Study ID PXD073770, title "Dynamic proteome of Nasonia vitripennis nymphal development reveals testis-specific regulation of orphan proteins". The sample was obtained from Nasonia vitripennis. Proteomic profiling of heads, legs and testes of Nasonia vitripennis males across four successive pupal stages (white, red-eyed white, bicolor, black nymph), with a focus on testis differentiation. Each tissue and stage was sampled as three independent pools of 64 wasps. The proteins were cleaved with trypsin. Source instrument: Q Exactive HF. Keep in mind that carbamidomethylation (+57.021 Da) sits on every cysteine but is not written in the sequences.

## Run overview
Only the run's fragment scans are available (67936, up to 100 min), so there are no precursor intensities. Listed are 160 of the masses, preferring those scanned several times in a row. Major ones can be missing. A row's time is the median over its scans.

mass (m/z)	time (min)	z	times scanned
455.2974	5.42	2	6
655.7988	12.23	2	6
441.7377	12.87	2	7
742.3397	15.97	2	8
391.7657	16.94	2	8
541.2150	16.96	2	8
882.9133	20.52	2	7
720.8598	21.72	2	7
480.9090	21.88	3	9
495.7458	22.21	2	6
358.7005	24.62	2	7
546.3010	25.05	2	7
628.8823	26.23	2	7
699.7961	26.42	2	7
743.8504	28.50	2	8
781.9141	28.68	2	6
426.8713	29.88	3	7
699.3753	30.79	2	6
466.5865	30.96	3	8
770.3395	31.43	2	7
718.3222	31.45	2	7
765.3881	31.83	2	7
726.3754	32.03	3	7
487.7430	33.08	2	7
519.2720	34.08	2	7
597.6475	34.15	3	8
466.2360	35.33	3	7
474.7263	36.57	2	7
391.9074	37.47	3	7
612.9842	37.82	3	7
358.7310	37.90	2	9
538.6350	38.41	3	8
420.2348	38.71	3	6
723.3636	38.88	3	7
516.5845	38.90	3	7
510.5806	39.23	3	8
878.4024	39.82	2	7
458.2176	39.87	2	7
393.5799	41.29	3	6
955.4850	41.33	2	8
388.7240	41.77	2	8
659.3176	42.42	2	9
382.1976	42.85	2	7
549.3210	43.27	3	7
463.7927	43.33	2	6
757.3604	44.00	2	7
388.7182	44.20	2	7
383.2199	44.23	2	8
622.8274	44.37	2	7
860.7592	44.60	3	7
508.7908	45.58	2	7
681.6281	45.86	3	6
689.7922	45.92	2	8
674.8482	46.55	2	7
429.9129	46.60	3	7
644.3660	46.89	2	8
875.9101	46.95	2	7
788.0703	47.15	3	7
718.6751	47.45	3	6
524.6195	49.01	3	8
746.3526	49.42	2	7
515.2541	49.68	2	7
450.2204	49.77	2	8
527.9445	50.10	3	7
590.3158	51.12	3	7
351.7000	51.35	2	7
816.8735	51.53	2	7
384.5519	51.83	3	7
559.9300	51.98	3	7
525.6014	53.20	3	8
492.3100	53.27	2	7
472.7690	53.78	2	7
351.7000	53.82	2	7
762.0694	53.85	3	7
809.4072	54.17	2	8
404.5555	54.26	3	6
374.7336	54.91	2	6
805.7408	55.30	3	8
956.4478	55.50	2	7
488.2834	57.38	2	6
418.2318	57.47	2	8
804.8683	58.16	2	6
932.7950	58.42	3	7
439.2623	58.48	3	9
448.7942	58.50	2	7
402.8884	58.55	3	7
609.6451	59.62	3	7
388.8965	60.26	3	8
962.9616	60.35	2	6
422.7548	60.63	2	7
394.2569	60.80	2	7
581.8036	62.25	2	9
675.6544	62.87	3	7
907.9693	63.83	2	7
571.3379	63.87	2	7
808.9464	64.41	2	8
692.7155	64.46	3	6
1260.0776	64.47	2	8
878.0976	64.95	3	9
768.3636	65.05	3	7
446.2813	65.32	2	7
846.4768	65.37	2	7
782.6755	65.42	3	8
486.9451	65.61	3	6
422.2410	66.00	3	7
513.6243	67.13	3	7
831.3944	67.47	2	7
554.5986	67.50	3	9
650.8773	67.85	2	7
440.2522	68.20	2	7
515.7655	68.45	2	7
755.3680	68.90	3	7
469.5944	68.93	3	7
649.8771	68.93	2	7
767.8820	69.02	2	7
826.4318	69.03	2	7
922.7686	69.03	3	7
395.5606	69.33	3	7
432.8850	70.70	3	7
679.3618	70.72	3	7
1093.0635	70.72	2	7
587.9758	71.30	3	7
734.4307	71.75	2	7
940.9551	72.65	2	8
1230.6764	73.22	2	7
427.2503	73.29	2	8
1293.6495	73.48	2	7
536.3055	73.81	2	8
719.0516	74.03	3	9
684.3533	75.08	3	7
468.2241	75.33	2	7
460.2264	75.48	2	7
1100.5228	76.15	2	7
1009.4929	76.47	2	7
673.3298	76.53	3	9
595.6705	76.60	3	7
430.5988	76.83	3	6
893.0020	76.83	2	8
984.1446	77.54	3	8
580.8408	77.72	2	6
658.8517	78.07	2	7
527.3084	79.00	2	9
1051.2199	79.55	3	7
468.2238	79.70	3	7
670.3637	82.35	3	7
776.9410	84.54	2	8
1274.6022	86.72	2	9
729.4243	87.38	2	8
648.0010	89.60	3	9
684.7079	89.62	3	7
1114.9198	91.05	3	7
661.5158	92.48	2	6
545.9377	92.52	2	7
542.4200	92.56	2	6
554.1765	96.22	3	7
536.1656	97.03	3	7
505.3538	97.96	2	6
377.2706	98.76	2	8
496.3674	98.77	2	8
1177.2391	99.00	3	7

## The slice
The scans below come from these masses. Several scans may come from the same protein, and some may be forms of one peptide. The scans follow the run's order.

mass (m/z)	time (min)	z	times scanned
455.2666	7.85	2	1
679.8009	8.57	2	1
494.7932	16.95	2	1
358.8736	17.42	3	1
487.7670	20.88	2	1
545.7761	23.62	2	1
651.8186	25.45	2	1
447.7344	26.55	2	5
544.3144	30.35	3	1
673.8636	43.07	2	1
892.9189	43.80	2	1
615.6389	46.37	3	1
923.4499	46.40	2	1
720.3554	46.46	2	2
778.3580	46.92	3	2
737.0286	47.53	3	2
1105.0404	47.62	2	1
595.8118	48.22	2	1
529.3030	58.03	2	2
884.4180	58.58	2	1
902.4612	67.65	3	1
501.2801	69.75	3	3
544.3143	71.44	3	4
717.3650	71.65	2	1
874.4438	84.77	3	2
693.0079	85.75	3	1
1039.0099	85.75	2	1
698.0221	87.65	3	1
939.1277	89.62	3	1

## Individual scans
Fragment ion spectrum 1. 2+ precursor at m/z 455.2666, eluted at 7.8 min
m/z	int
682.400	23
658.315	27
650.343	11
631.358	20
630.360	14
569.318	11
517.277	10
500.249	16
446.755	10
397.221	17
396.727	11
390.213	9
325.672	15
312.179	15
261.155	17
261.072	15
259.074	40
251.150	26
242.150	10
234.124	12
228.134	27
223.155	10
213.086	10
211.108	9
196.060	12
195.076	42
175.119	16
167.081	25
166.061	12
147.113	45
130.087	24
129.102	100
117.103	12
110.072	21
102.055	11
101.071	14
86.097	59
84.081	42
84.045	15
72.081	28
Ions assigned: 86.097 (immonium L/I), 84.081 (immonium K-NH3), 72.081 (immonium V), 228.134 (b2), 682.400 (y5), 110.072 (immonium H), 397.221 (y6-NH3++), 175.119 (y1), 312.179 (y2), 84.045 (immonium E-H2O), 101.071 (immonium Q), 396.727 (y6-H2O++), 569.318 (y4), 102.055 (immonium E), 446.755 (prec-NH3++), 211.108 (b2-NH3)
Likeliest peptide: VQLKEHR
Assignment confidence: 0.95

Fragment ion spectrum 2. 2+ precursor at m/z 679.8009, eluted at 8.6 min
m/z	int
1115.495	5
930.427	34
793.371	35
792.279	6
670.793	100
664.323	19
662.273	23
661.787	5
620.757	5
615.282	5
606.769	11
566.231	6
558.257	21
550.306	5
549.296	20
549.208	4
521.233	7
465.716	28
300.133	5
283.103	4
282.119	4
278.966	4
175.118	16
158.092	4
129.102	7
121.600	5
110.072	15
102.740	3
Ions assigned: 670.793 (prec-H2O++), 793.371 (y7), 930.427 (y8), 465.716 (y8++), 558.257 (y10++), 549.296 (y5), 664.323 (y6), 175.118 (y1), 110.072 (immonium H), 606.769 (y11-NH3++), 521.233 (y9-NH3++), 566.231 (b5), 792.279 (b7-H2O), 615.282 (y11++), 1115.495 (y10), 549.208 (b5-NH3), 283.103 (b3-H2O), 158.092 (y1-NH3)
Likeliest peptide: ENGQHEDSSSIR
Assignment confidence: 0.99

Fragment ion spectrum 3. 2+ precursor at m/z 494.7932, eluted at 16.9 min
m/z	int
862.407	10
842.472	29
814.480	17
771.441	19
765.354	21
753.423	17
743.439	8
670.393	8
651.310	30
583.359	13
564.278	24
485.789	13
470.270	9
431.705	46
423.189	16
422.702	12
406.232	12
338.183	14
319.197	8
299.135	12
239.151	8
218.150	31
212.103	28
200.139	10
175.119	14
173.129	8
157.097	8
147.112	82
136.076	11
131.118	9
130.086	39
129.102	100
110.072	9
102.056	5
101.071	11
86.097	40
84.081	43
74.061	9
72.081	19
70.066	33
Ions assigned: 129.102 (y1-H2O), 147.112 (y1), 84.081 (immonium K-NH3), 86.097 (immonium L/I), 130.086 (y1-NH3), 218.150 (y2), 842.472 (b8), 771.441 (b7), 72.081 (immonium V), 814.480 (a8), 753.423 (b7-H2O), 485.789 (prec-H2O++), 583.359 (b5), 406.232 (y4), 200.139 (y2-H2O), 470.270 (b4), 74.061 (immonium T), 319.197 (y3), 670.393 (b6), 239.151 (b2-NH3), 743.439 (a7)
Likeliest peptide: VRDVISTAK
Assignment confidence: 0.99

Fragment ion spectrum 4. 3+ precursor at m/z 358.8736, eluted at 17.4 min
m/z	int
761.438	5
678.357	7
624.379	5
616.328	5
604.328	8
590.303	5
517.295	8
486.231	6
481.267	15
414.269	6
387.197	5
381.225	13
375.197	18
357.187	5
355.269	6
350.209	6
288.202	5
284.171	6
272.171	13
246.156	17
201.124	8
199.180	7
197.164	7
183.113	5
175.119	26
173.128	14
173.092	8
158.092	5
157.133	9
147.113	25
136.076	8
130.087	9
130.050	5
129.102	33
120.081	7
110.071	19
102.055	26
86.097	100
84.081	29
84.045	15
Ions assigned: 86.097 (immonium L/I), 129.102 (y1-H2O), 84.081 (immonium K-NH3), 102.055 (immonium E), 147.113 (y1), 110.071 (immonium H), 84.045 (immonium E-H2O), 481.267 (y8++), 381.225 (y6++), 130.087 (y1-NH3), 157.133 (a2), 678.357 (b6), 284.171 (y2), 761.438 (y6), 624.379 (y5)
Likeliest peptide: IAEHNLLHK
Assignment confidence: 0.99

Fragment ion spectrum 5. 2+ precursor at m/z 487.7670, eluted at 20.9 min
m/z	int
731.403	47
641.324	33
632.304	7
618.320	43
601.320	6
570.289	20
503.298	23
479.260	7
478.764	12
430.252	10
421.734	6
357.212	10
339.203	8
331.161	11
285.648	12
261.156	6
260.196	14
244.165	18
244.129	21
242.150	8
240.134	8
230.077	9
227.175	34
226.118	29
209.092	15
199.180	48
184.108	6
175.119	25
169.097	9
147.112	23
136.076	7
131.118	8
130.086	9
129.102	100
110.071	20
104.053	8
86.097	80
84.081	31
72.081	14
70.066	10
Ions assigned: 86.097 (immonium L/I), 731.403 (y6), 618.320 (y5), 84.081 (immonium K-NH3), 226.118 (b2-H2O), 175.119 (y1), 503.298 (y4), 244.129 (b2), 478.764 (prec-H2O++), 357.212 (b3), 430.252 (y7++), 339.203 (b3-H2O)
Likeliest peptide: DKLDSLQR
Assignment confidence: 0.99

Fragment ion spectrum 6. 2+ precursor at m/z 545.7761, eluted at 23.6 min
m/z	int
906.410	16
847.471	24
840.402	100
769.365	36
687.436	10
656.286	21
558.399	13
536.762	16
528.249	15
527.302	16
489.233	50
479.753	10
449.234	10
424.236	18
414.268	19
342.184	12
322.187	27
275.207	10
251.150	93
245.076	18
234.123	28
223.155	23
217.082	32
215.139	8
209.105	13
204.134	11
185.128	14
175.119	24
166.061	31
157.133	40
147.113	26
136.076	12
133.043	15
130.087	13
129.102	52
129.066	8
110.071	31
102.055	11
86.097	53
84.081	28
Ions assigned: 840.402 (y7), 251.150 (b2), 86.097 (immonium L/I), 489.233 (y8++), 157.133 (int AI-CO), 769.365 (y6), 110.071 (immonium H), 322.187 (b3), 175.119 (y1), 223.155 (a2), 656.286 (y5), 133.043 (immonium C(cam)), 185.128 (int AI), 209.105 (int HA), 136.076 (immonium Y), 215.139 (int IT)
Likeliest peptide: LHAITCGYR
Assignment confidence: 0.90

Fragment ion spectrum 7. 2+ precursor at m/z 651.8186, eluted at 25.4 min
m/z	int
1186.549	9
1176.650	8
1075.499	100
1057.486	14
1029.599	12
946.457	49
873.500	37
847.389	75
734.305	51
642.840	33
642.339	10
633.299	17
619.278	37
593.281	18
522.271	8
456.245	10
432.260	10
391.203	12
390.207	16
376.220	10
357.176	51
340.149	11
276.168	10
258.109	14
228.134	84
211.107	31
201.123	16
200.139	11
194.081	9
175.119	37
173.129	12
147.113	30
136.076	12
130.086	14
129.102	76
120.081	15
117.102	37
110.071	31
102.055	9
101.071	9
Ions assigned: 1075.499 (y9), 228.134 (b2), 847.389 (y7), 357.176 (b3), 734.305 (y6), 946.457 (y8), 175.119 (y1), 619.278 (y5), 211.107 (b2-NH3), 593.281 (y10-H2O++), 390.207 (y3), 258.109 (int QE), 1057.486 (y9-H2O), 200.139 (a2), 340.149 (b3-NH3), 456.245 (b4), 276.168 (y2), 101.071 (immonium Q), 102.055 (immonium E)
Likeliest peptide: VQEVLDNDNTR
Assignment confidence: 0.99

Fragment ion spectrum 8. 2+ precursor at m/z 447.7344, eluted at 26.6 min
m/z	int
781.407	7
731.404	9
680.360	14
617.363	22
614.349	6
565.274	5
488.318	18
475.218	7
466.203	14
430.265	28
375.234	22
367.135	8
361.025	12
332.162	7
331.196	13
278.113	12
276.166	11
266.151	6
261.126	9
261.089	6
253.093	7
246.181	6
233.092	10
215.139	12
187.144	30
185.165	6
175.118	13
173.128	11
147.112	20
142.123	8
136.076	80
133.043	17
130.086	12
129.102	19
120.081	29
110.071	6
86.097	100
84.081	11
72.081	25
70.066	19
Ions assigned: 86.097 (immonium L/I), 136.076 (immonium Y), 72.081 (immonium V), 617.363 (y5), 375.234 (y3), 488.318 (y4), 175.118 (y1), 278.113 (b2), 276.166 (y2), 731.404 (y6), 261.089 (b2-NH3)
Likeliest peptide: YNELVTR
Assignment confidence: 0.90
Probable co-eluting peptide: DHNVVCPSVPSK/3 at m/z 446.89, with 147.112 (y1), 253.093 (b2), 331.196 (y3), 367.135 (b3), 430.265 (y4), 466.203 (b4), 565.274 (b5), 614.349 (y6)

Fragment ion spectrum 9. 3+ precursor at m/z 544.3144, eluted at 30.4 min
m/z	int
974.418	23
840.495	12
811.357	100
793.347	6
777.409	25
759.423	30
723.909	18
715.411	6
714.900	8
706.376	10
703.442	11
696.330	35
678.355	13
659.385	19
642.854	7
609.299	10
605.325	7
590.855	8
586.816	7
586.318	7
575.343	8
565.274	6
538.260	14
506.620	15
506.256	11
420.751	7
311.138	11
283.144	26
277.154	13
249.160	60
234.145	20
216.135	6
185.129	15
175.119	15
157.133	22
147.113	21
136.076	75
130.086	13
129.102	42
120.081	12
Against scan 4, this peptide measures about 556.32 Da heavier. Shared peaks include that scan's b6 and y1. Moved by the same mass, divided by the ion's charge: that scan's y2 to 840.495 (y7 here), y6++ to 659.385 (y11++ here), y8++ to 759.423 (y13++ here).
Ions assigned: 129.102 (y1-H2O), 759.423 (y13++), 283.144 (b5++), 157.133 (a2), 147.113 (y1), 234.145 (y2), 659.385 (y11++), 723.909 (y12++), 185.129 (b2), 506.620 (y13+++), 678.355 (b6), 130.086 (y1-NH3), 840.495 (y7), 703.442 (y6), 575.343 (y5), 714.900 (y12-H2O++), 590.855 (y10++), 586.816 (b10++ isotope), 420.751 (y7++), 642.854 (b11++), 586.318 (b10++), 565.274 (b5), 216.135 (y2-H2O)
Likeliest peptide: IAEHNLLHKDILSK
Assignment confidence: 0.99
Probable co-eluting peptide: YFATVGGSASK/2 at m/z 544.27, with 311.138 (b2), 506.256 (y6), 605.325 (y7), 706.376 (y8), 777.409 (y9)

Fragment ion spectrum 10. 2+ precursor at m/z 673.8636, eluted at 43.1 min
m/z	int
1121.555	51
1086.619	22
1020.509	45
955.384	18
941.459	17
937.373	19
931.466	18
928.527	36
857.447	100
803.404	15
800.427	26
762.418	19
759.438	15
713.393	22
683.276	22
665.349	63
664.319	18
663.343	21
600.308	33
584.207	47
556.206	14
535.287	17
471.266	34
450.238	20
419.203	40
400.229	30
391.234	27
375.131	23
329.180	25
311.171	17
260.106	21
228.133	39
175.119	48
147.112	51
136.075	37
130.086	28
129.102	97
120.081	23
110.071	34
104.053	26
Ions assigned: 665.349 (prec-NH3++), 175.119 (y1), 419.203 (b3), 928.527 (y8), 120.081 (immonium F), 931.466 (b8), 803.404 (b7)
Likeliest peptide: RFDAIAEQIQR
Assignment confidence: 0.90
Probable co-eluting peptide: INTYGSLEAPGAR/2 at m/z 674.85, with 228.133 (b2), 329.180 (b3), 400.229 (y4), 471.266 (y5), 600.308 (y6), 713.393 (y7), 800.427 (y8), 857.447 (y9), 1020.509 (y10), 1121.555 (y11)

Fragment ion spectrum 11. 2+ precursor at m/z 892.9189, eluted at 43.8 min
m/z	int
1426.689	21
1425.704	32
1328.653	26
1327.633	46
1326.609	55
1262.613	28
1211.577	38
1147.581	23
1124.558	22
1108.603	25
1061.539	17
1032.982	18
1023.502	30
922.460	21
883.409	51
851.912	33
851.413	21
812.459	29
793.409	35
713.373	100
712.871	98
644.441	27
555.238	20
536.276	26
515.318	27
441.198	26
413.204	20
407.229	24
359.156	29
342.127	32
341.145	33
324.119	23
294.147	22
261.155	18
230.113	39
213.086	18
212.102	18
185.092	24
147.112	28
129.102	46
Ions assigned: 1326.609 (y12), 883.409 (prec-H2O++), 129.102 (y1-H2O), 230.113 (b2), 1211.577 (y11), 793.409 (y7), 341.145 (b3-H2O), 342.127 (b3-NH3), 1425.704 (y13), 1023.502 (y9), 359.156 (b3), 1262.613 (y12-CH4SO), 147.112 (y1), 441.198 (b4-NH3), 536.276 (y4), 407.229 (y3), 1147.581 (y11-CH4SO), 294.147 (y2), 1124.558 (y10), 922.460 (y8), 555.238 (b5-H2O), 213.086 (b2-NH3), 212.102 (b2-H2O)
Likeliest peptide: QTEVDSTTESGLELM[Oxidation]K via the M+1 peak
Assignment confidence: 0.99

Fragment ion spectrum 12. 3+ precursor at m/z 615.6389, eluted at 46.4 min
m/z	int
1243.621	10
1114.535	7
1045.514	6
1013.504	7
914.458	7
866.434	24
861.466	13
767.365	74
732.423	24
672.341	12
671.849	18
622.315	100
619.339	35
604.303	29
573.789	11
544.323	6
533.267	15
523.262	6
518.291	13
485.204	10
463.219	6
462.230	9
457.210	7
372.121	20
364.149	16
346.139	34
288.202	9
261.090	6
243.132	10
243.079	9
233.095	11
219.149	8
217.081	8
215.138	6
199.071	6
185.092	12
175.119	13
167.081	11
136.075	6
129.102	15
Ions assigned: 622.315 (y10++), 372.121 (b3-H2O), 671.849 (y11++), 175.119 (y1), 233.095 (a2), 573.789 (y9++), 485.204 (b4-H2O), 1243.621 (y10), 243.079 (b2-H2O), 523.262 (y8++), 544.323 (y4), 1045.514 (y8), 261.090 (b2)
Likeliest peptide: EMELVPTDEEKIQQR
Assignment confidence: 0.99
Probable co-eluting peptide: AKGALETENAELTTELR/3 at m/z 615.99, with 288.202 (y2), 518.291 (y4), 619.339 (y5), 732.423 (y6), 861.466 (y7), 914.458 (b9), 1114.535 (b11)

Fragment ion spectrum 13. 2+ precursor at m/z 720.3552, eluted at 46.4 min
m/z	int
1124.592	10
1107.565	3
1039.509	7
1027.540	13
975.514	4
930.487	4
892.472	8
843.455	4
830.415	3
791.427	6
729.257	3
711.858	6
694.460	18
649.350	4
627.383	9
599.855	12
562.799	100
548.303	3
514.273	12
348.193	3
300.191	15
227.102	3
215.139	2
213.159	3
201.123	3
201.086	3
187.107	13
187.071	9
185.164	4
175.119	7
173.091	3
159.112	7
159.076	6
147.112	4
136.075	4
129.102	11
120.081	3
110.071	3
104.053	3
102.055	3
Ions assigned: 562.799 (y10++), 1027.540 (y9), 514.273 (y9++), 1124.592 (y10), 627.383 (y5), 187.071 (b2), 175.119 (y1), 159.076 (a2), 930.487 (y8), 843.455 (y7), 227.102 (int EP), 201.086 (int AE), 102.055 (immonium E), 1107.565 (y10-NH3), 173.091 (int AE-CO)
Likeliest peptide: DAEPPSSEPEIIR
Assignment confidence: 0.99
Probable co-eluting peptide: SVLVM[Oxidation]TAATSLNSK/2 at m/z 719.38, with 147.112 (y1), 187.107 (b2), 300.191 (b3), 548.303 (y5), 649.350 (y6), 791.427 (y8), 892.472 (y9), 1039.509 (y10)

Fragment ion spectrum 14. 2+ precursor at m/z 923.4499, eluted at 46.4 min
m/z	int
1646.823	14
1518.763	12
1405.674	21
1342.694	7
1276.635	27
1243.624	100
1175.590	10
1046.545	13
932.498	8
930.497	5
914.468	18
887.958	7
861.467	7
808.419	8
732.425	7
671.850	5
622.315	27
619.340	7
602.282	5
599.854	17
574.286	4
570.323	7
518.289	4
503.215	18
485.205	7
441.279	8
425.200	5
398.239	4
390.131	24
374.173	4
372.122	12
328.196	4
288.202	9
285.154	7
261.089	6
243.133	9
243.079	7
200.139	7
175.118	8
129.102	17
Ions assigned: 1243.624 (y10), 622.315 (y10++), 390.131 (b3), 503.215 (b4), 372.122 (b3-H2O), 243.133 (int EL), 175.118 (y1), 485.205 (b4-H2O), 1342.694 (y11), 243.079 (b2-H2O), 261.089 (b2), 930.497 (y7), 671.850 (y11++), 602.282 (b5), 574.286 (a5), 374.173 (int MEL)
Likeliest peptide: EMELVPTDEEKIQQR via the M+1 peak
Assignment confidence: 0.90

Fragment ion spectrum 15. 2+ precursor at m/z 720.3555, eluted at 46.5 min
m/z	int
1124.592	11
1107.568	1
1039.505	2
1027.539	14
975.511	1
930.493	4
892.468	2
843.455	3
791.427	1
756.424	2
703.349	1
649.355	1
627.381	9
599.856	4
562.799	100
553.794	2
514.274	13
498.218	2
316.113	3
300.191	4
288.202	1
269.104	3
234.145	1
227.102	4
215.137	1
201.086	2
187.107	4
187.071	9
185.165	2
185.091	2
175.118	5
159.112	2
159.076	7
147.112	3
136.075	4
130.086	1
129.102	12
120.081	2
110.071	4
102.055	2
The same precursor as scan 13 and at about the same time. Shared peaks include that scan's y1, y5, y7, y8, y9, y9++, y10 and y10++.
Ions assigned: 562.799 (y10++), 1027.539 (y9), 514.274 (y9++), 1124.592 (y10), 627.381 (y5), 187.071 (b2), 159.076 (a2), 175.118 (y1), 930.493 (y8), 227.102 (int EP), 843.455 (y7), 316.113 (b3), 102.055 (immonium E), 498.218 (int PPSSE), 553.794 (y10-H2O++), 756.424 (y6), 201.086 (int AE), 185.091 (int PS), 1107.568 (y10-NH3), 288.202 (y2)
Likeliest peptide: DAEPPSSEPEIIR
Assignment confidence: 0.99
Probable co-eluting peptide: SVLVM[Oxidation]TAATSLNSK/2 at m/z 719.38, with 147.112 (y1), 187.107 (b2), 234.145 (y2), 300.191 (b3), 649.355 (y6), 791.427 (y8), 892.468 (y9), 1039.505 (y10)

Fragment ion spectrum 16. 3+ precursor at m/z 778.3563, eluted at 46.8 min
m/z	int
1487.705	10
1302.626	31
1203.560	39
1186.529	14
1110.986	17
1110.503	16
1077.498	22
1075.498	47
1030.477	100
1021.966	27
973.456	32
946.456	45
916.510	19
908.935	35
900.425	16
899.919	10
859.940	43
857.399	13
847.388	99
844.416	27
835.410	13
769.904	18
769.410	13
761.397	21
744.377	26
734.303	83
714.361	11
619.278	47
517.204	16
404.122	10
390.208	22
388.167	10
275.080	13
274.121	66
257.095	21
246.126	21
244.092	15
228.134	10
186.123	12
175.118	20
Relative to scan 7, the neutral mass is about 1030.42 Da heavier. The peaks in common include that scan's y1, y3, y5, y6, y7, y8 and y9.
Ions assigned: 1030.477 (y18++), 847.388 (y7), 734.303 (y6), 274.121 (b2), 1075.498 (y9), 619.278 (y5), 946.456 (y8), 1203.560 (y10), 908.935 (y16++), 973.456 (y17++), 1302.626 (y11), 844.416 (y15++), 1021.966 (y18-NH3++), 744.377 (y13++), 390.208 (y3), 246.126 (a2), 175.118 (y1), 900.425 (y16-NH3++), 517.204 (b4), 244.092 (int NE), 1186.529 (y10-NH3), 275.080 (int CN), 835.410 (y15-H2O++), 186.123 (int GK), 404.122 (int CNE), 388.167 (b3), 228.134 (int VQ)
Likeliest peptide: LCNEEEAGKVQEVLDNDNTR
Assignment confidence: 0.90

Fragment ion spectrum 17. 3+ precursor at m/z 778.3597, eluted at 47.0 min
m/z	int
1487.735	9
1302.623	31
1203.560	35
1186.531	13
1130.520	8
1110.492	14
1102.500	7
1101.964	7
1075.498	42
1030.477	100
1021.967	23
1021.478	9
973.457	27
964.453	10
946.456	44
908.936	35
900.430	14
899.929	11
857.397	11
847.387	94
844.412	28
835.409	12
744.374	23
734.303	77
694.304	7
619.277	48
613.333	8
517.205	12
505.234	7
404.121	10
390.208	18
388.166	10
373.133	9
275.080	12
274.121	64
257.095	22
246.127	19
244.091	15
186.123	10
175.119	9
Same precursor as scan 16 and at about the same time. Recurring here: that scan's y9, y10, y11, y13++, y15++, y16++, y17++ and y18++.
Ions assigned: 1030.477 (y18++), 847.387 (y7), 734.303 (y6), 274.121 (b2), 619.277 (y5), 946.456 (y8), 1075.498 (y9), 1203.560 (y10), 908.936 (y16++), 1302.623 (y11), 844.412 (y15++), 973.457 (y17++), 744.374 (y13++), 1021.967 (y18-NH3++), 246.127 (a2), 390.208 (y3), 244.091 (int NE), 1110.492 (y19++), 900.430 (y16-H2O++ isotope), 1186.531 (y10-NH3), 835.409 (y15-H2O++), 275.080 (int CN), 517.205 (b4), 899.929 (y16-H2O++), 964.453 (y17-H2O++), 186.123 (int GK), 388.166 (b3), 404.121 (int CNE), 175.119 (y1), 1487.735 (y13), 1021.478 (y18-H2O++), 373.133 (int NEE), 1130.520 (b10), 505.234 (y4), 694.304 (b12++)
Likeliest peptide: LCNEEEAGKVQEVLDNDNTR
Assignment confidence: 0.99

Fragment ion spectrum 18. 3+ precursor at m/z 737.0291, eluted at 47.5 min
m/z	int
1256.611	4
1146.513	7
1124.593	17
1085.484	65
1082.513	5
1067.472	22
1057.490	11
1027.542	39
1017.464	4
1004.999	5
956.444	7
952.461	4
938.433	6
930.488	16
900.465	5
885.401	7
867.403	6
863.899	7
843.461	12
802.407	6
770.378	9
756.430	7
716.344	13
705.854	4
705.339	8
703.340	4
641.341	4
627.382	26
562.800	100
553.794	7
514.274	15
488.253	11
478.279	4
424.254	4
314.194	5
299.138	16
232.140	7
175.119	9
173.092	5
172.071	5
Compared with scan 15, this peptide measures about 769.37 Da heavier. The peaks in common include that scan's y5, y6, y7, y8, y9, y9++, y10 and y10++. Moved by the same mass: that scan's b2 to 956.444 (b9 here), b3 to 1085.484 (b10 here).
Ions assigned: 562.800 (y10++), 1085.484 (b10), 1027.542 (y9), 627.382 (y5), 1067.472 (b10-H2O), 1124.593 (y10), 930.488 (y8), 514.274 (y9++), 843.461 (y7), 1057.490 (a10), 175.119 (y1), 770.378 (b7), 956.444 (b9), 553.794 (y10-H2O++), 756.430 (y6), 885.401 (b8), 938.433 (b9-H2O), 1004.999 (y18++), 173.092 (a2), 314.194 (y5++)
Likeliest peptide: EADGQLRDAEPPSSEPEIIR
Assignment confidence: 0.99

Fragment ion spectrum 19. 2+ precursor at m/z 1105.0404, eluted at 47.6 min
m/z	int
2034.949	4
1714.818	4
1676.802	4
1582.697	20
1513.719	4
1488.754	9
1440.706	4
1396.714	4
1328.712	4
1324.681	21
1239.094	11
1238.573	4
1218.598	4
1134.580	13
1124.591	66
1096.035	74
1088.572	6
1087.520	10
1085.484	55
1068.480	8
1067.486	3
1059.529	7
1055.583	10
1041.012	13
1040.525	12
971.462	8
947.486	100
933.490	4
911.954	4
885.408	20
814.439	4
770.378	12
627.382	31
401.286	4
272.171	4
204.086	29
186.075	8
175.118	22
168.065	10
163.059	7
The same neutral mass as scan 18, in a different charge state and at about the same time. Recurring here: that scan's b7, b8, b10, y1, y5 and y10.
Ions assigned: 947.486 (y17++), 1096.035 (prec-H2O++), 1124.591 (y10), 1085.484 (b10), 627.382 (y5), 175.118 (y1), 1324.681 (y12), 1582.697 (b15), 885.408 (b8), 1040.525 (y19++), 770.378 (b7), 2034.949 (b19), 401.286 (y3), 1067.486 (b10-H2O)
Likeliest peptide: EADGQLRDAEPPSSEPEIIR
Assignment confidence: 0.90

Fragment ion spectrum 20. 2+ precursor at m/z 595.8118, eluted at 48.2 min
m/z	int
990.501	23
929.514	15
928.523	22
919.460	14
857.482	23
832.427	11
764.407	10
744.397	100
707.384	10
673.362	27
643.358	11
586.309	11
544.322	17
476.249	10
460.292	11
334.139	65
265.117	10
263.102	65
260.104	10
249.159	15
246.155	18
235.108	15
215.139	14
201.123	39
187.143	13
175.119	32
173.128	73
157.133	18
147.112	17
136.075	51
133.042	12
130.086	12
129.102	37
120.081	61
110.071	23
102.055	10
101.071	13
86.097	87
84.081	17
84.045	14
Against scan 10, this peptide measures about 156.10 Da lighter. Recurring here: that scan's y1 and y8. Moved by the same mass: that scan's b3 to 263.102 (b2 here).
Ions assigned: 744.397 (y6), 86.097 (immonium L/I), 334.139 (b3), 263.102 (b2), 120.081 (immonium F), 175.119 (y1), 673.362 (y5), 857.482 (y7), 928.523 (y8), 544.322 (y4), 235.108 (a2), 84.045 (immonium E-H2O), 101.071 (immonium Q), 102.055 (immonium E)
Likeliest peptide: FDAIAEQIQR
Assignment confidence: 0.99

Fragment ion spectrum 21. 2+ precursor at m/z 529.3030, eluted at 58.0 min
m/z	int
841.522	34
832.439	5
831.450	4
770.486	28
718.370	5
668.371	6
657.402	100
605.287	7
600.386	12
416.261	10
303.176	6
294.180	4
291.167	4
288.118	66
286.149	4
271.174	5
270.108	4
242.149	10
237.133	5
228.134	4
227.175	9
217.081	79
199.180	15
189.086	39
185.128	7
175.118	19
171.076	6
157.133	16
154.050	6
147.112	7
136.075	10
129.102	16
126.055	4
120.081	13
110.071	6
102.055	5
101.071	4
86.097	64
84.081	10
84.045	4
Ions assigned: 657.402 (y6), 217.081 (b2), 288.118 (b3), 86.097 (immonium L/I), 189.086 (a2), 841.522 (y8), 770.486 (y7), 175.118 (y1), 157.133 (int AL-CO), 199.180 (int LL-CO), 600.386 (y5), 242.149 (int LQ), 416.261 (y3), 227.175 (int LL), 185.128 (int AL), 303.176 (y2), 102.055 (immonium E), 84.045 (immonium E-H2O), 286.149 (y2-NH3), 270.108 (b3-H2O), 101.071 (immonium Q)
Likeliest peptide: SEALGALLQR
Assignment confidence: 0.99

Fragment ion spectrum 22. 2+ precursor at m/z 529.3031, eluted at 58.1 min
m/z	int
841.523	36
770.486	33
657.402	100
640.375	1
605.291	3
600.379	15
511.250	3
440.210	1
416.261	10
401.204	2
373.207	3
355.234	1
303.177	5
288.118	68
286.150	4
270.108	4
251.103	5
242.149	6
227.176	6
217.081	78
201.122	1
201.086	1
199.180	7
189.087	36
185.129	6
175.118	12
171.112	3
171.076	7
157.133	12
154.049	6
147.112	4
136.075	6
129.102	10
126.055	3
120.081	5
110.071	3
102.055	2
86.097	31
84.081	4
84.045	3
The same precursor as scan 21 and at about the same time. Recurring here: that scan's b3, y1, y2, y3, y5, y6, y7 and y8.
Ions assigned: 657.402 (y6), 217.081 (b2), 288.118 (b3), 189.087 (a2), 841.523 (y8), 770.486 (y7), 86.097 (immonium L/I), 600.379 (y5), 157.133 (int AL-CO), 175.118 (y1), 416.261 (y3), 199.180 (int LL-CO), 242.149 (int LQ), 185.129 (int AL), 227.176 (int LL), 303.177 (y2), 270.108 (b3-H2O), 286.150 (y2-NH3), 373.207 (a4), 511.250 (b6-H2O), 84.045 (immonium E-H2O), 171.112 (int LG), 102.055 (immonium E), 401.204 (b4), 355.234 (int LLQ), 640.375 (y6-NH3), 440.210 (b5-H2O), 201.086 (int EA)
Likeliest peptide: SEALGALLQR
Assignment confidence: 0.99

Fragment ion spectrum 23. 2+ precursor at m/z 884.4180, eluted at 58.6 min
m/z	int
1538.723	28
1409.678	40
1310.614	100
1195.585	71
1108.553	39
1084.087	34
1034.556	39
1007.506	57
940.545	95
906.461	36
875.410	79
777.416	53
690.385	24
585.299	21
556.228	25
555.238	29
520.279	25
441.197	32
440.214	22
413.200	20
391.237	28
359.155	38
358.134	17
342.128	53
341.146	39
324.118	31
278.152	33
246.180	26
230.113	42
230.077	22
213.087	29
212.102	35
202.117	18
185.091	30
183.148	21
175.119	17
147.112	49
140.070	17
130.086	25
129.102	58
Ions assigned: 1310.614 (y12), 875.410 (prec-H2O++), 1195.585 (y11), 129.102 (y1-H2O), 1007.506 (y9), 342.128 (b3-NH3), 777.416 (y7), 147.112 (y1), 230.113 (b2), 1409.678 (y13), 1108.553 (y10), 341.146 (b3-H2O), 359.155 (b3), 906.461 (y8), 212.102 (b2-H2O), 278.152 (y2), 441.197 (b4-NH3), 555.238 (b5-H2O), 213.087 (b2-NH3), 391.237 (y3), 1538.723 (y14), 556.228 (b5-NH3), 520.279 (y4), 130.086 (y1-NH3), 690.385 (y6), 440.214 (b4-H2O), 202.117 (a2)
Likeliest peptide: QTEVDSTTESGLELMK
Assignment confidence: 0.99

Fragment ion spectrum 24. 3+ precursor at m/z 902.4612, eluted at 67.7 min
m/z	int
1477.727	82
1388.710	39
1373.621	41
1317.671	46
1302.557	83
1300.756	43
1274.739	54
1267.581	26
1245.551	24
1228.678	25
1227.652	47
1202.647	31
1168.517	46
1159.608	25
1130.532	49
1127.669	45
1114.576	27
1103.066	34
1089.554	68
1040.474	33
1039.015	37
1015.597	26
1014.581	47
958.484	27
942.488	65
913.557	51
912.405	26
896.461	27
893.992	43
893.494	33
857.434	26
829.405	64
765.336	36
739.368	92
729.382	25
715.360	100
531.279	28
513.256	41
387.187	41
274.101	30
Ions assigned: 739.368 (y12++), 1477.727 (y12), 942.488 (b9), 1227.652 (b12), 1168.517 (y9), 387.187 (b4), 513.256 (y4), 1039.015 (y18++), 765.336 (y6), 1103.066 (y19++), 1040.474 (y8), 274.101 (b3), 896.461 (prec-NH3+++), 1114.576 (b11), 912.405 (y7), 1267.581 (y10), 1159.608 (y20++)
Likeliest peptide: GSELLKDAQTALPLVQQFHDNHSR via the M+1 peak
Assignment confidence: 0.99

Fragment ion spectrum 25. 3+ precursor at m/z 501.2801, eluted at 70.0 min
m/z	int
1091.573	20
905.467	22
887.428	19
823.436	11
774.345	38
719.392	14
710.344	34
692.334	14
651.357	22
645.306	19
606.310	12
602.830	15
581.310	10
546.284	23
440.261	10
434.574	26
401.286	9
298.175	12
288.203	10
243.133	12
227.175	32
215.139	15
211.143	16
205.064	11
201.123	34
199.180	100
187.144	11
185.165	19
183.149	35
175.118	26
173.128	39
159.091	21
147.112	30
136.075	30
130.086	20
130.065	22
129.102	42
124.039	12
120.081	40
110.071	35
Ions assigned: 129.102 (y1-H2O), 173.128 (a2), 201.123 (b2), 147.112 (y1), 434.574 (y11+++), 546.284 (y9++), 651.357 (y11++), 905.467 (y7), 159.091 (immonium W), 1091.573 (y9), 130.086 (y1-NH3), 602.830 (y10++), 719.392 (y6), 606.310 (y5), 298.175 (b3)
Likeliest peptide: LSPLSVWLDKSEK
Assignment confidence: 0.99

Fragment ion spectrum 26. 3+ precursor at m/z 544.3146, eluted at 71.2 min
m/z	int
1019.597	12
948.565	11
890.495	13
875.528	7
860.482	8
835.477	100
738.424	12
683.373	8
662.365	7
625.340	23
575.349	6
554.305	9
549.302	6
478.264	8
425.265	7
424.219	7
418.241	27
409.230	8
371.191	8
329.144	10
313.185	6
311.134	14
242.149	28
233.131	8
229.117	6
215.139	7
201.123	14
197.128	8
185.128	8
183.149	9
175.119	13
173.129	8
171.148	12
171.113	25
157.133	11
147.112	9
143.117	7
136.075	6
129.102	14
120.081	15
Ions assigned: 835.477 (y7), 242.149 (b3), 418.241 (y7++), 171.113 (b2), 625.340 (y5), 311.134 (int EQA-H2O), 175.119 (y1), 1019.597 (y9), 738.424 (y6), 157.133 (int AL-CO), 948.565 (y8), 329.144 (int EQA), 554.305 (y4), 371.191 (int LEQ), 185.128 (int AL), 683.373 (b7), 425.265 (y3), 143.117 (a2), 313.185 (int QAL)
Likeliest peptide: LGALEQALPLAEHLR
Assignment confidence: 0.99

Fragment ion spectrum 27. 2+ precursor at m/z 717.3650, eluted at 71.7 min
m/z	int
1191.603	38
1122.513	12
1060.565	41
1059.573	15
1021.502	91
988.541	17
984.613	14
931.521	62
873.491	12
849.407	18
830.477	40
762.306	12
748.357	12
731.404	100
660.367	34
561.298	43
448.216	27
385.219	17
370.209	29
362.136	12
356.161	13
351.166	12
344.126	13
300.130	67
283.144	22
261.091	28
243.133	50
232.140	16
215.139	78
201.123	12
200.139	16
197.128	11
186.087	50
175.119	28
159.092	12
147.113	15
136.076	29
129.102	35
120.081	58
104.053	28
Ions assigned: 731.404 (y7), 215.139 (a2), 931.521 (y9), 243.133 (b2), 561.298 (y5), 1060.565 (y10), 830.477 (y8), 1191.603 (y11), 660.367 (y6), 175.119 (y1), 104.053 (immonium M), 261.091 (int ME), 448.216 (y4), 356.161 (b3-H2O), 344.126 (int MET-H2O), 362.136 (int MET), 201.123 (int TV)
Likeliest peptide: EIMETVAVLSGER
Assignment confidence: 0.90

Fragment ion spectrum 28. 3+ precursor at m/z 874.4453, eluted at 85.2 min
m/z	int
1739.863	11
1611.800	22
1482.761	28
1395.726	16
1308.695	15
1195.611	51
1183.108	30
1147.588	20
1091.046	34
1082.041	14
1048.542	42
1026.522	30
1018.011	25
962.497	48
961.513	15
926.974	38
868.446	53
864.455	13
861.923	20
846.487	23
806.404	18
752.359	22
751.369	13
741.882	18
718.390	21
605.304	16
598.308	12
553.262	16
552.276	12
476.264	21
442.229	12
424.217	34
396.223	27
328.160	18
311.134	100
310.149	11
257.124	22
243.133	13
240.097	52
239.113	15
Ions assigned: 311.134 (b3-NH3), 868.446 (prec-H2O+++), 240.097 (b2-NH3), 1195.611 (y10), 962.497 (y17++), 1048.542 (y9), 926.974 (y16++), 1091.046 (y19++), 424.217 (b4-NH3), 1026.522 (y18++), 1183.108 (y21++), 1482.761 (y13), 1018.011 (y18-NH3++), 846.487 (y7), 1611.800 (y14), 257.124 (b2), 752.359 (b7-NH3), 476.264 (y4), 718.390 (y6), 1147.588 (y20++), 861.923 (y15-NH3++), 806.404 (y14++), 328.160 (b3), 741.882 (y13++), 1395.726 (y12), 553.262 (b5-NH3), 605.304 (y5), 1308.695 (y11), 961.513 (y8), 239.113 (b2-H2O), 1082.041 (y19-H2O++), 751.369 (b7-H2O), 243.133 (int LE), 864.455 (b8-H2O), 552.276 (b5-H2O), 598.308 (y10++), 442.229 (int QALE), 1739.863 (y15), 310.149 (b3-H2O)
Likeliest peptide: QQALEQALQESSLFSDKLEGMLR
Assignment confidence: 0.99

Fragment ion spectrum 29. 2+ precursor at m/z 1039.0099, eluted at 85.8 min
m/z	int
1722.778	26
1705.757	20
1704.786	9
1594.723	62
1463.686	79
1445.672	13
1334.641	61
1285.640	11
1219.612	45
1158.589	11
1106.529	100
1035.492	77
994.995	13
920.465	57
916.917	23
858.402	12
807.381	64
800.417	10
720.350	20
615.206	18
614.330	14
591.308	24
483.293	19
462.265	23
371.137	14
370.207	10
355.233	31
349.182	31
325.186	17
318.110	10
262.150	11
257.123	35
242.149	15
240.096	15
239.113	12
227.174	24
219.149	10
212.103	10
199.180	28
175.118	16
Ions assigned: 1106.529 (y10), 1463.686 (y13), 1035.492 (y9), 807.381 (y7), 1594.723 (y14), 1334.641 (y12), 920.465 (y8), 1219.612 (y11), 257.123 (int QQ), 349.182 (y3), 355.233 (b3), 199.180 (a2), 1722.778 (y15), 591.308 (y5), 227.174 (b2), 462.265 (y4), 916.917 (y16-H2O++), 720.350 (y6), 1705.757 (y15-NH3), 483.293 (b4), 175.118 (y1), 242.149 (int LQ), 614.330 (b5), 1445.672 (y13-H2O), 858.402 (b7), 262.150 (y2), 370.207 (int LQQ)
Likeliest peptide: LLQQMEDLADLSEELSSR
Assignment confidence: 0.99

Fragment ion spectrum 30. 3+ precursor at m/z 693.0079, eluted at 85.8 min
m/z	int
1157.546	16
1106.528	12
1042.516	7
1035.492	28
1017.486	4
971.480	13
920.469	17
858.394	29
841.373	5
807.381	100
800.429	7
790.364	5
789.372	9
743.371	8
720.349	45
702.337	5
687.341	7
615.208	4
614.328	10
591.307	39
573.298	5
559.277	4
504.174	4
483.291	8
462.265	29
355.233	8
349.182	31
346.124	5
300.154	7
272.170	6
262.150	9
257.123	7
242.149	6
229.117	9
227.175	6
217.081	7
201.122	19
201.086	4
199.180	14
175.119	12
Same neutral mass as scan 29, in a different charge state and at about the same time. Recurring here: scan 29's y3, y4, y5, y6, y7, y8, y9 and y10.
Ions assigned: 807.381 (y7), 720.349 (y6), 591.307 (y5), 349.182 (y3), 858.394 (b7), 462.265 (y4), 1035.492 (y9), 201.122 (int LS), 920.469 (y8), 1157.546 (b10), 199.180 (a2), 971.480 (b8), 175.119 (y1), 1106.528 (y10), 614.328 (b5), 789.372 (y7-H2O), 262.150 (y2), 229.117 (int DL), 743.371 (b6), 483.291 (b4), 355.233 (b3), 257.123 (int QQ), 217.081 (int SE), 1042.516 (b9), 300.154 (int DLA), 227.175 (b2), 242.149 (int LQ), 346.124 (int SEE), 702.337 (y6-H2O), 841.373 (b7-NH3), 573.298 (y5-H2O), 1017.486 (y9-H2O), 504.174 (int QMED)
Likeliest peptide: LLQQMEDLADLSEELSSR
Assignment confidence: 0.99

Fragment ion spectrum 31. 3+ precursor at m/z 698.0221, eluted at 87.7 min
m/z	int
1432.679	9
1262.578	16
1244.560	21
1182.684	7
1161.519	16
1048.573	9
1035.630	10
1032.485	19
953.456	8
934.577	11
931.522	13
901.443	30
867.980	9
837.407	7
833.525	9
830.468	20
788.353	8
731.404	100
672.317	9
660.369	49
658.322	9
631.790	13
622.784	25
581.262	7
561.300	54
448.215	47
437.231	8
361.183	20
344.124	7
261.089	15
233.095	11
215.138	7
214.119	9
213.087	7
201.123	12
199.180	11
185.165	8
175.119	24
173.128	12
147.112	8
Compared with scan 27, this peptide measures about 658.33 Da heavier. Shared peaks include scan 27's y1, y4, y5, y6, y7, y8 and y9. Moved by the same mass: that scan's b2 to 901.443 (b7 here).
Ions assigned: 731.404 (y7), 561.300 (y5), 660.369 (y6), 448.215 (y4), 901.443 (b7), 622.784 (b10-H2O++), 175.119 (y1), 1244.560 (b10-H2O), 361.183 (y3), 830.468 (y8), 1032.485 (b8), 1161.519 (b9), 1262.578 (b10), 261.089 (b2), 631.790 (b10++), 931.522 (y9), 201.123 (int TV), 173.128 (int TV-CO), 233.095 (a2), 1432.679 (b12), 672.317 (b11-H2O++), 788.353 (b6), 581.262 (b9++)
Likeliest peptide: MEELREIMETVAVLSGER
Assignment confidence: 0.99

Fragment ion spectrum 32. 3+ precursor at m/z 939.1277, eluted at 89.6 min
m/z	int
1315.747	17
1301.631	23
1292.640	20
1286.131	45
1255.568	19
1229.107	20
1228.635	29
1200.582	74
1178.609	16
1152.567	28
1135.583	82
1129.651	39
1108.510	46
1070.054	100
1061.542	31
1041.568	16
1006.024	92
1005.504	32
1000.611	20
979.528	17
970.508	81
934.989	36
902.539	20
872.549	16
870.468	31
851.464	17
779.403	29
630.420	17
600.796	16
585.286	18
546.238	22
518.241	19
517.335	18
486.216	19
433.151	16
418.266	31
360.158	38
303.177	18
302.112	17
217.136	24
Ions assigned: 1070.054 (y19++), 1006.024 (y18++), 1135.583 (y20++), 970.508 (y17++), 1286.131 (y22++), 360.158 (b3), 934.989 (y16++), 870.468 (y15++), 1061.542 (y19-NH3++), 217.136 (a2), 546.238 (b4), 518.241 (a4), 302.112 (int DW), 433.151 (int MDW), 1041.568 (y8)
Likeliest peptide: LMDWMQAAEAVLQSAEPREEEIIR
Assignment confidence: 0.90
Probable co-eluting peptide: LASIHADAPEFVDMSVEQEILVTGIK/3 at m/z 938.15, with 418.266 (y4), 517.335 (y5), 630.420 (y6), 779.403 (b8), 872.549 (y8), 1005.504 (b10), 1129.651 (y10), 1152.567 (b11), 1315.747 (y12)

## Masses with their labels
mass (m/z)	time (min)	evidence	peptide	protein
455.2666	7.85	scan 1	VQLKEHR	Microtubule-actin cross-linking factor 1 (A0A7M7Q4I4)
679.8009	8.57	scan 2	ENGQHEDSSSIR	Microtubule-actin cross-linking factor 1 (A0A7M7Q4I4)
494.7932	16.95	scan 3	VRDVISTAK	Microtubule-actin cross-linking factor 1 (A0A7M7Q4I4)
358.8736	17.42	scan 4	IAEHNLLHK	Microtubule-actin cross-linking factor 1 (A0A7M7Q4I4)
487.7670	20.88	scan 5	DKLDSLQR	Microtubule-actin cross-linking factor 1 (A0A7M7Q4I4)
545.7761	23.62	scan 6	LHAITCGYR	-
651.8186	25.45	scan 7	VQEVLDNDNTR	Microtubule-actin cross-linking factor 1 (A0A7M7Q4I4)
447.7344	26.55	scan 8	YNELVTR	Microtubule-actin cross-linking factor 1 (A0A7M7Q4I4)
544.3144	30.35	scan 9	IAEHNLLHKDILSK	Microtubule-actin cross-linking factor 1 (A0A7M7Q4I4)
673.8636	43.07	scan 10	RFDAIAEQIQR	Microtubule-actin cross-linking factor 1 (A0A7M7Q4I4)
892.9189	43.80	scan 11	QTEVDSTTESGLELM[Oxidation]K via the M+1 peak	Microtubule-actin cross-linking factor 1 (A0A7M7Q4I4)
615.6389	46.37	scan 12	EMELVPTDEEKIQQR	Microtubule-actin cross-linking factor 1 (A0A7M7Q4I4)
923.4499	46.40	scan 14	EMELVPTDEEKIQQR via the M+1 peak	Microtubule-actin cross-linking factor 1 (A0A7M7Q4I4)
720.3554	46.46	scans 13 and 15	DAEPPSSEPEIIR	Microtubule-actin cross-linking factor 1 (A0A7M7Q4I4)
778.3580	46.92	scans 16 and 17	LCNEEEAGKVQEVLDNDNTR	Microtubule-actin cross-linking factor 1 (A0A7M7Q4I4)
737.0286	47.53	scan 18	EADGQLRDAEPPSSEPEIIR	Microtubule-actin cross-linking factor 1 (A0A7M7Q4I4)
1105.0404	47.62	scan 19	EADGQLRDAEPPSSEPEIIR	Microtubule-actin cross-linking factor 1 (A0A7M7Q4I4)
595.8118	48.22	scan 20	FDAIAEQIQR	Microtubule-actin cross-linking factor 1 (A0A7M7Q4I4)
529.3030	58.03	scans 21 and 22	SEALGALLQR	Microtubule-actin cross-linking factor 1 (A0A7M7Q4I4)
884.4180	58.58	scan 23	QTEVDSTTESGLELMK	Microtubule-actin cross-linking factor 1 (A0A7M7Q4I4)
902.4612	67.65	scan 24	GSELLKDAQTALPLVQQFHDNHSR via the M+1 peak	Microtubule-actin cross-linking factor 1 (A0A7M7Q4I4)
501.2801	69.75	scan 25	LSPLSVWLDKSEK	Microtubule-actin cross-linking factor 1 (A0A7M7Q4I4)
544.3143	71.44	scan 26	LGALEQALPLAEHLR	Microtubule-actin cross-linking factor 1 (A0A7M7Q4I4)
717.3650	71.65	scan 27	EIMETVAVLSGER	Microtubule-actin cross-linking factor 1 (A0A7M7Q4I4)
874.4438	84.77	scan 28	QQALEQALQESSLFSDKLEGMLR	Microtubule-actin cross-linking factor 1 (A0A7M7Q4I4)
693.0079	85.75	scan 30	LLQQMEDLADLSEELSSR	Microtubule-actin cross-linking factor 1 (A0A7M7Q4I4)
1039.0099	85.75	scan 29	LLQQMEDLADLSEELSSR	Microtubule-actin cross-linking factor 1 (A0A7M7Q4I4)
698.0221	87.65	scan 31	MEELREIMETVAVLSGER	Microtubule-actin cross-linking factor 1 (A0A7M7Q4I4)
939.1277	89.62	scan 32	LMDWMQAAEAVLQSAEPREEEIIR	Microtubule-actin cross-linking factor 1 (A0A7M7Q4I4)

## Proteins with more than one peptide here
- Scans 1, 2, 3, 4, 5, 7, 8, 9, 10, 11, 12, 13, 14, 15, 16, 17, 18, 19, 20, 21, 22, 23, 24, 25, 26, 27, 28, 29, 30, 31 and 32: 24 peptides of Microtubule-actin cross-linking factor 1 (A0A7M7Q4I4). These scans cover residues 6027-6039, 6043-6071, 6115-6124, 6163-6196, 6208-6215, 6217-6271, 6315-6325, 6353-6379, 6392-6400, 6405-6416, 6419-6451, 6515-6534 and 6546-6568 of its 8240 residues.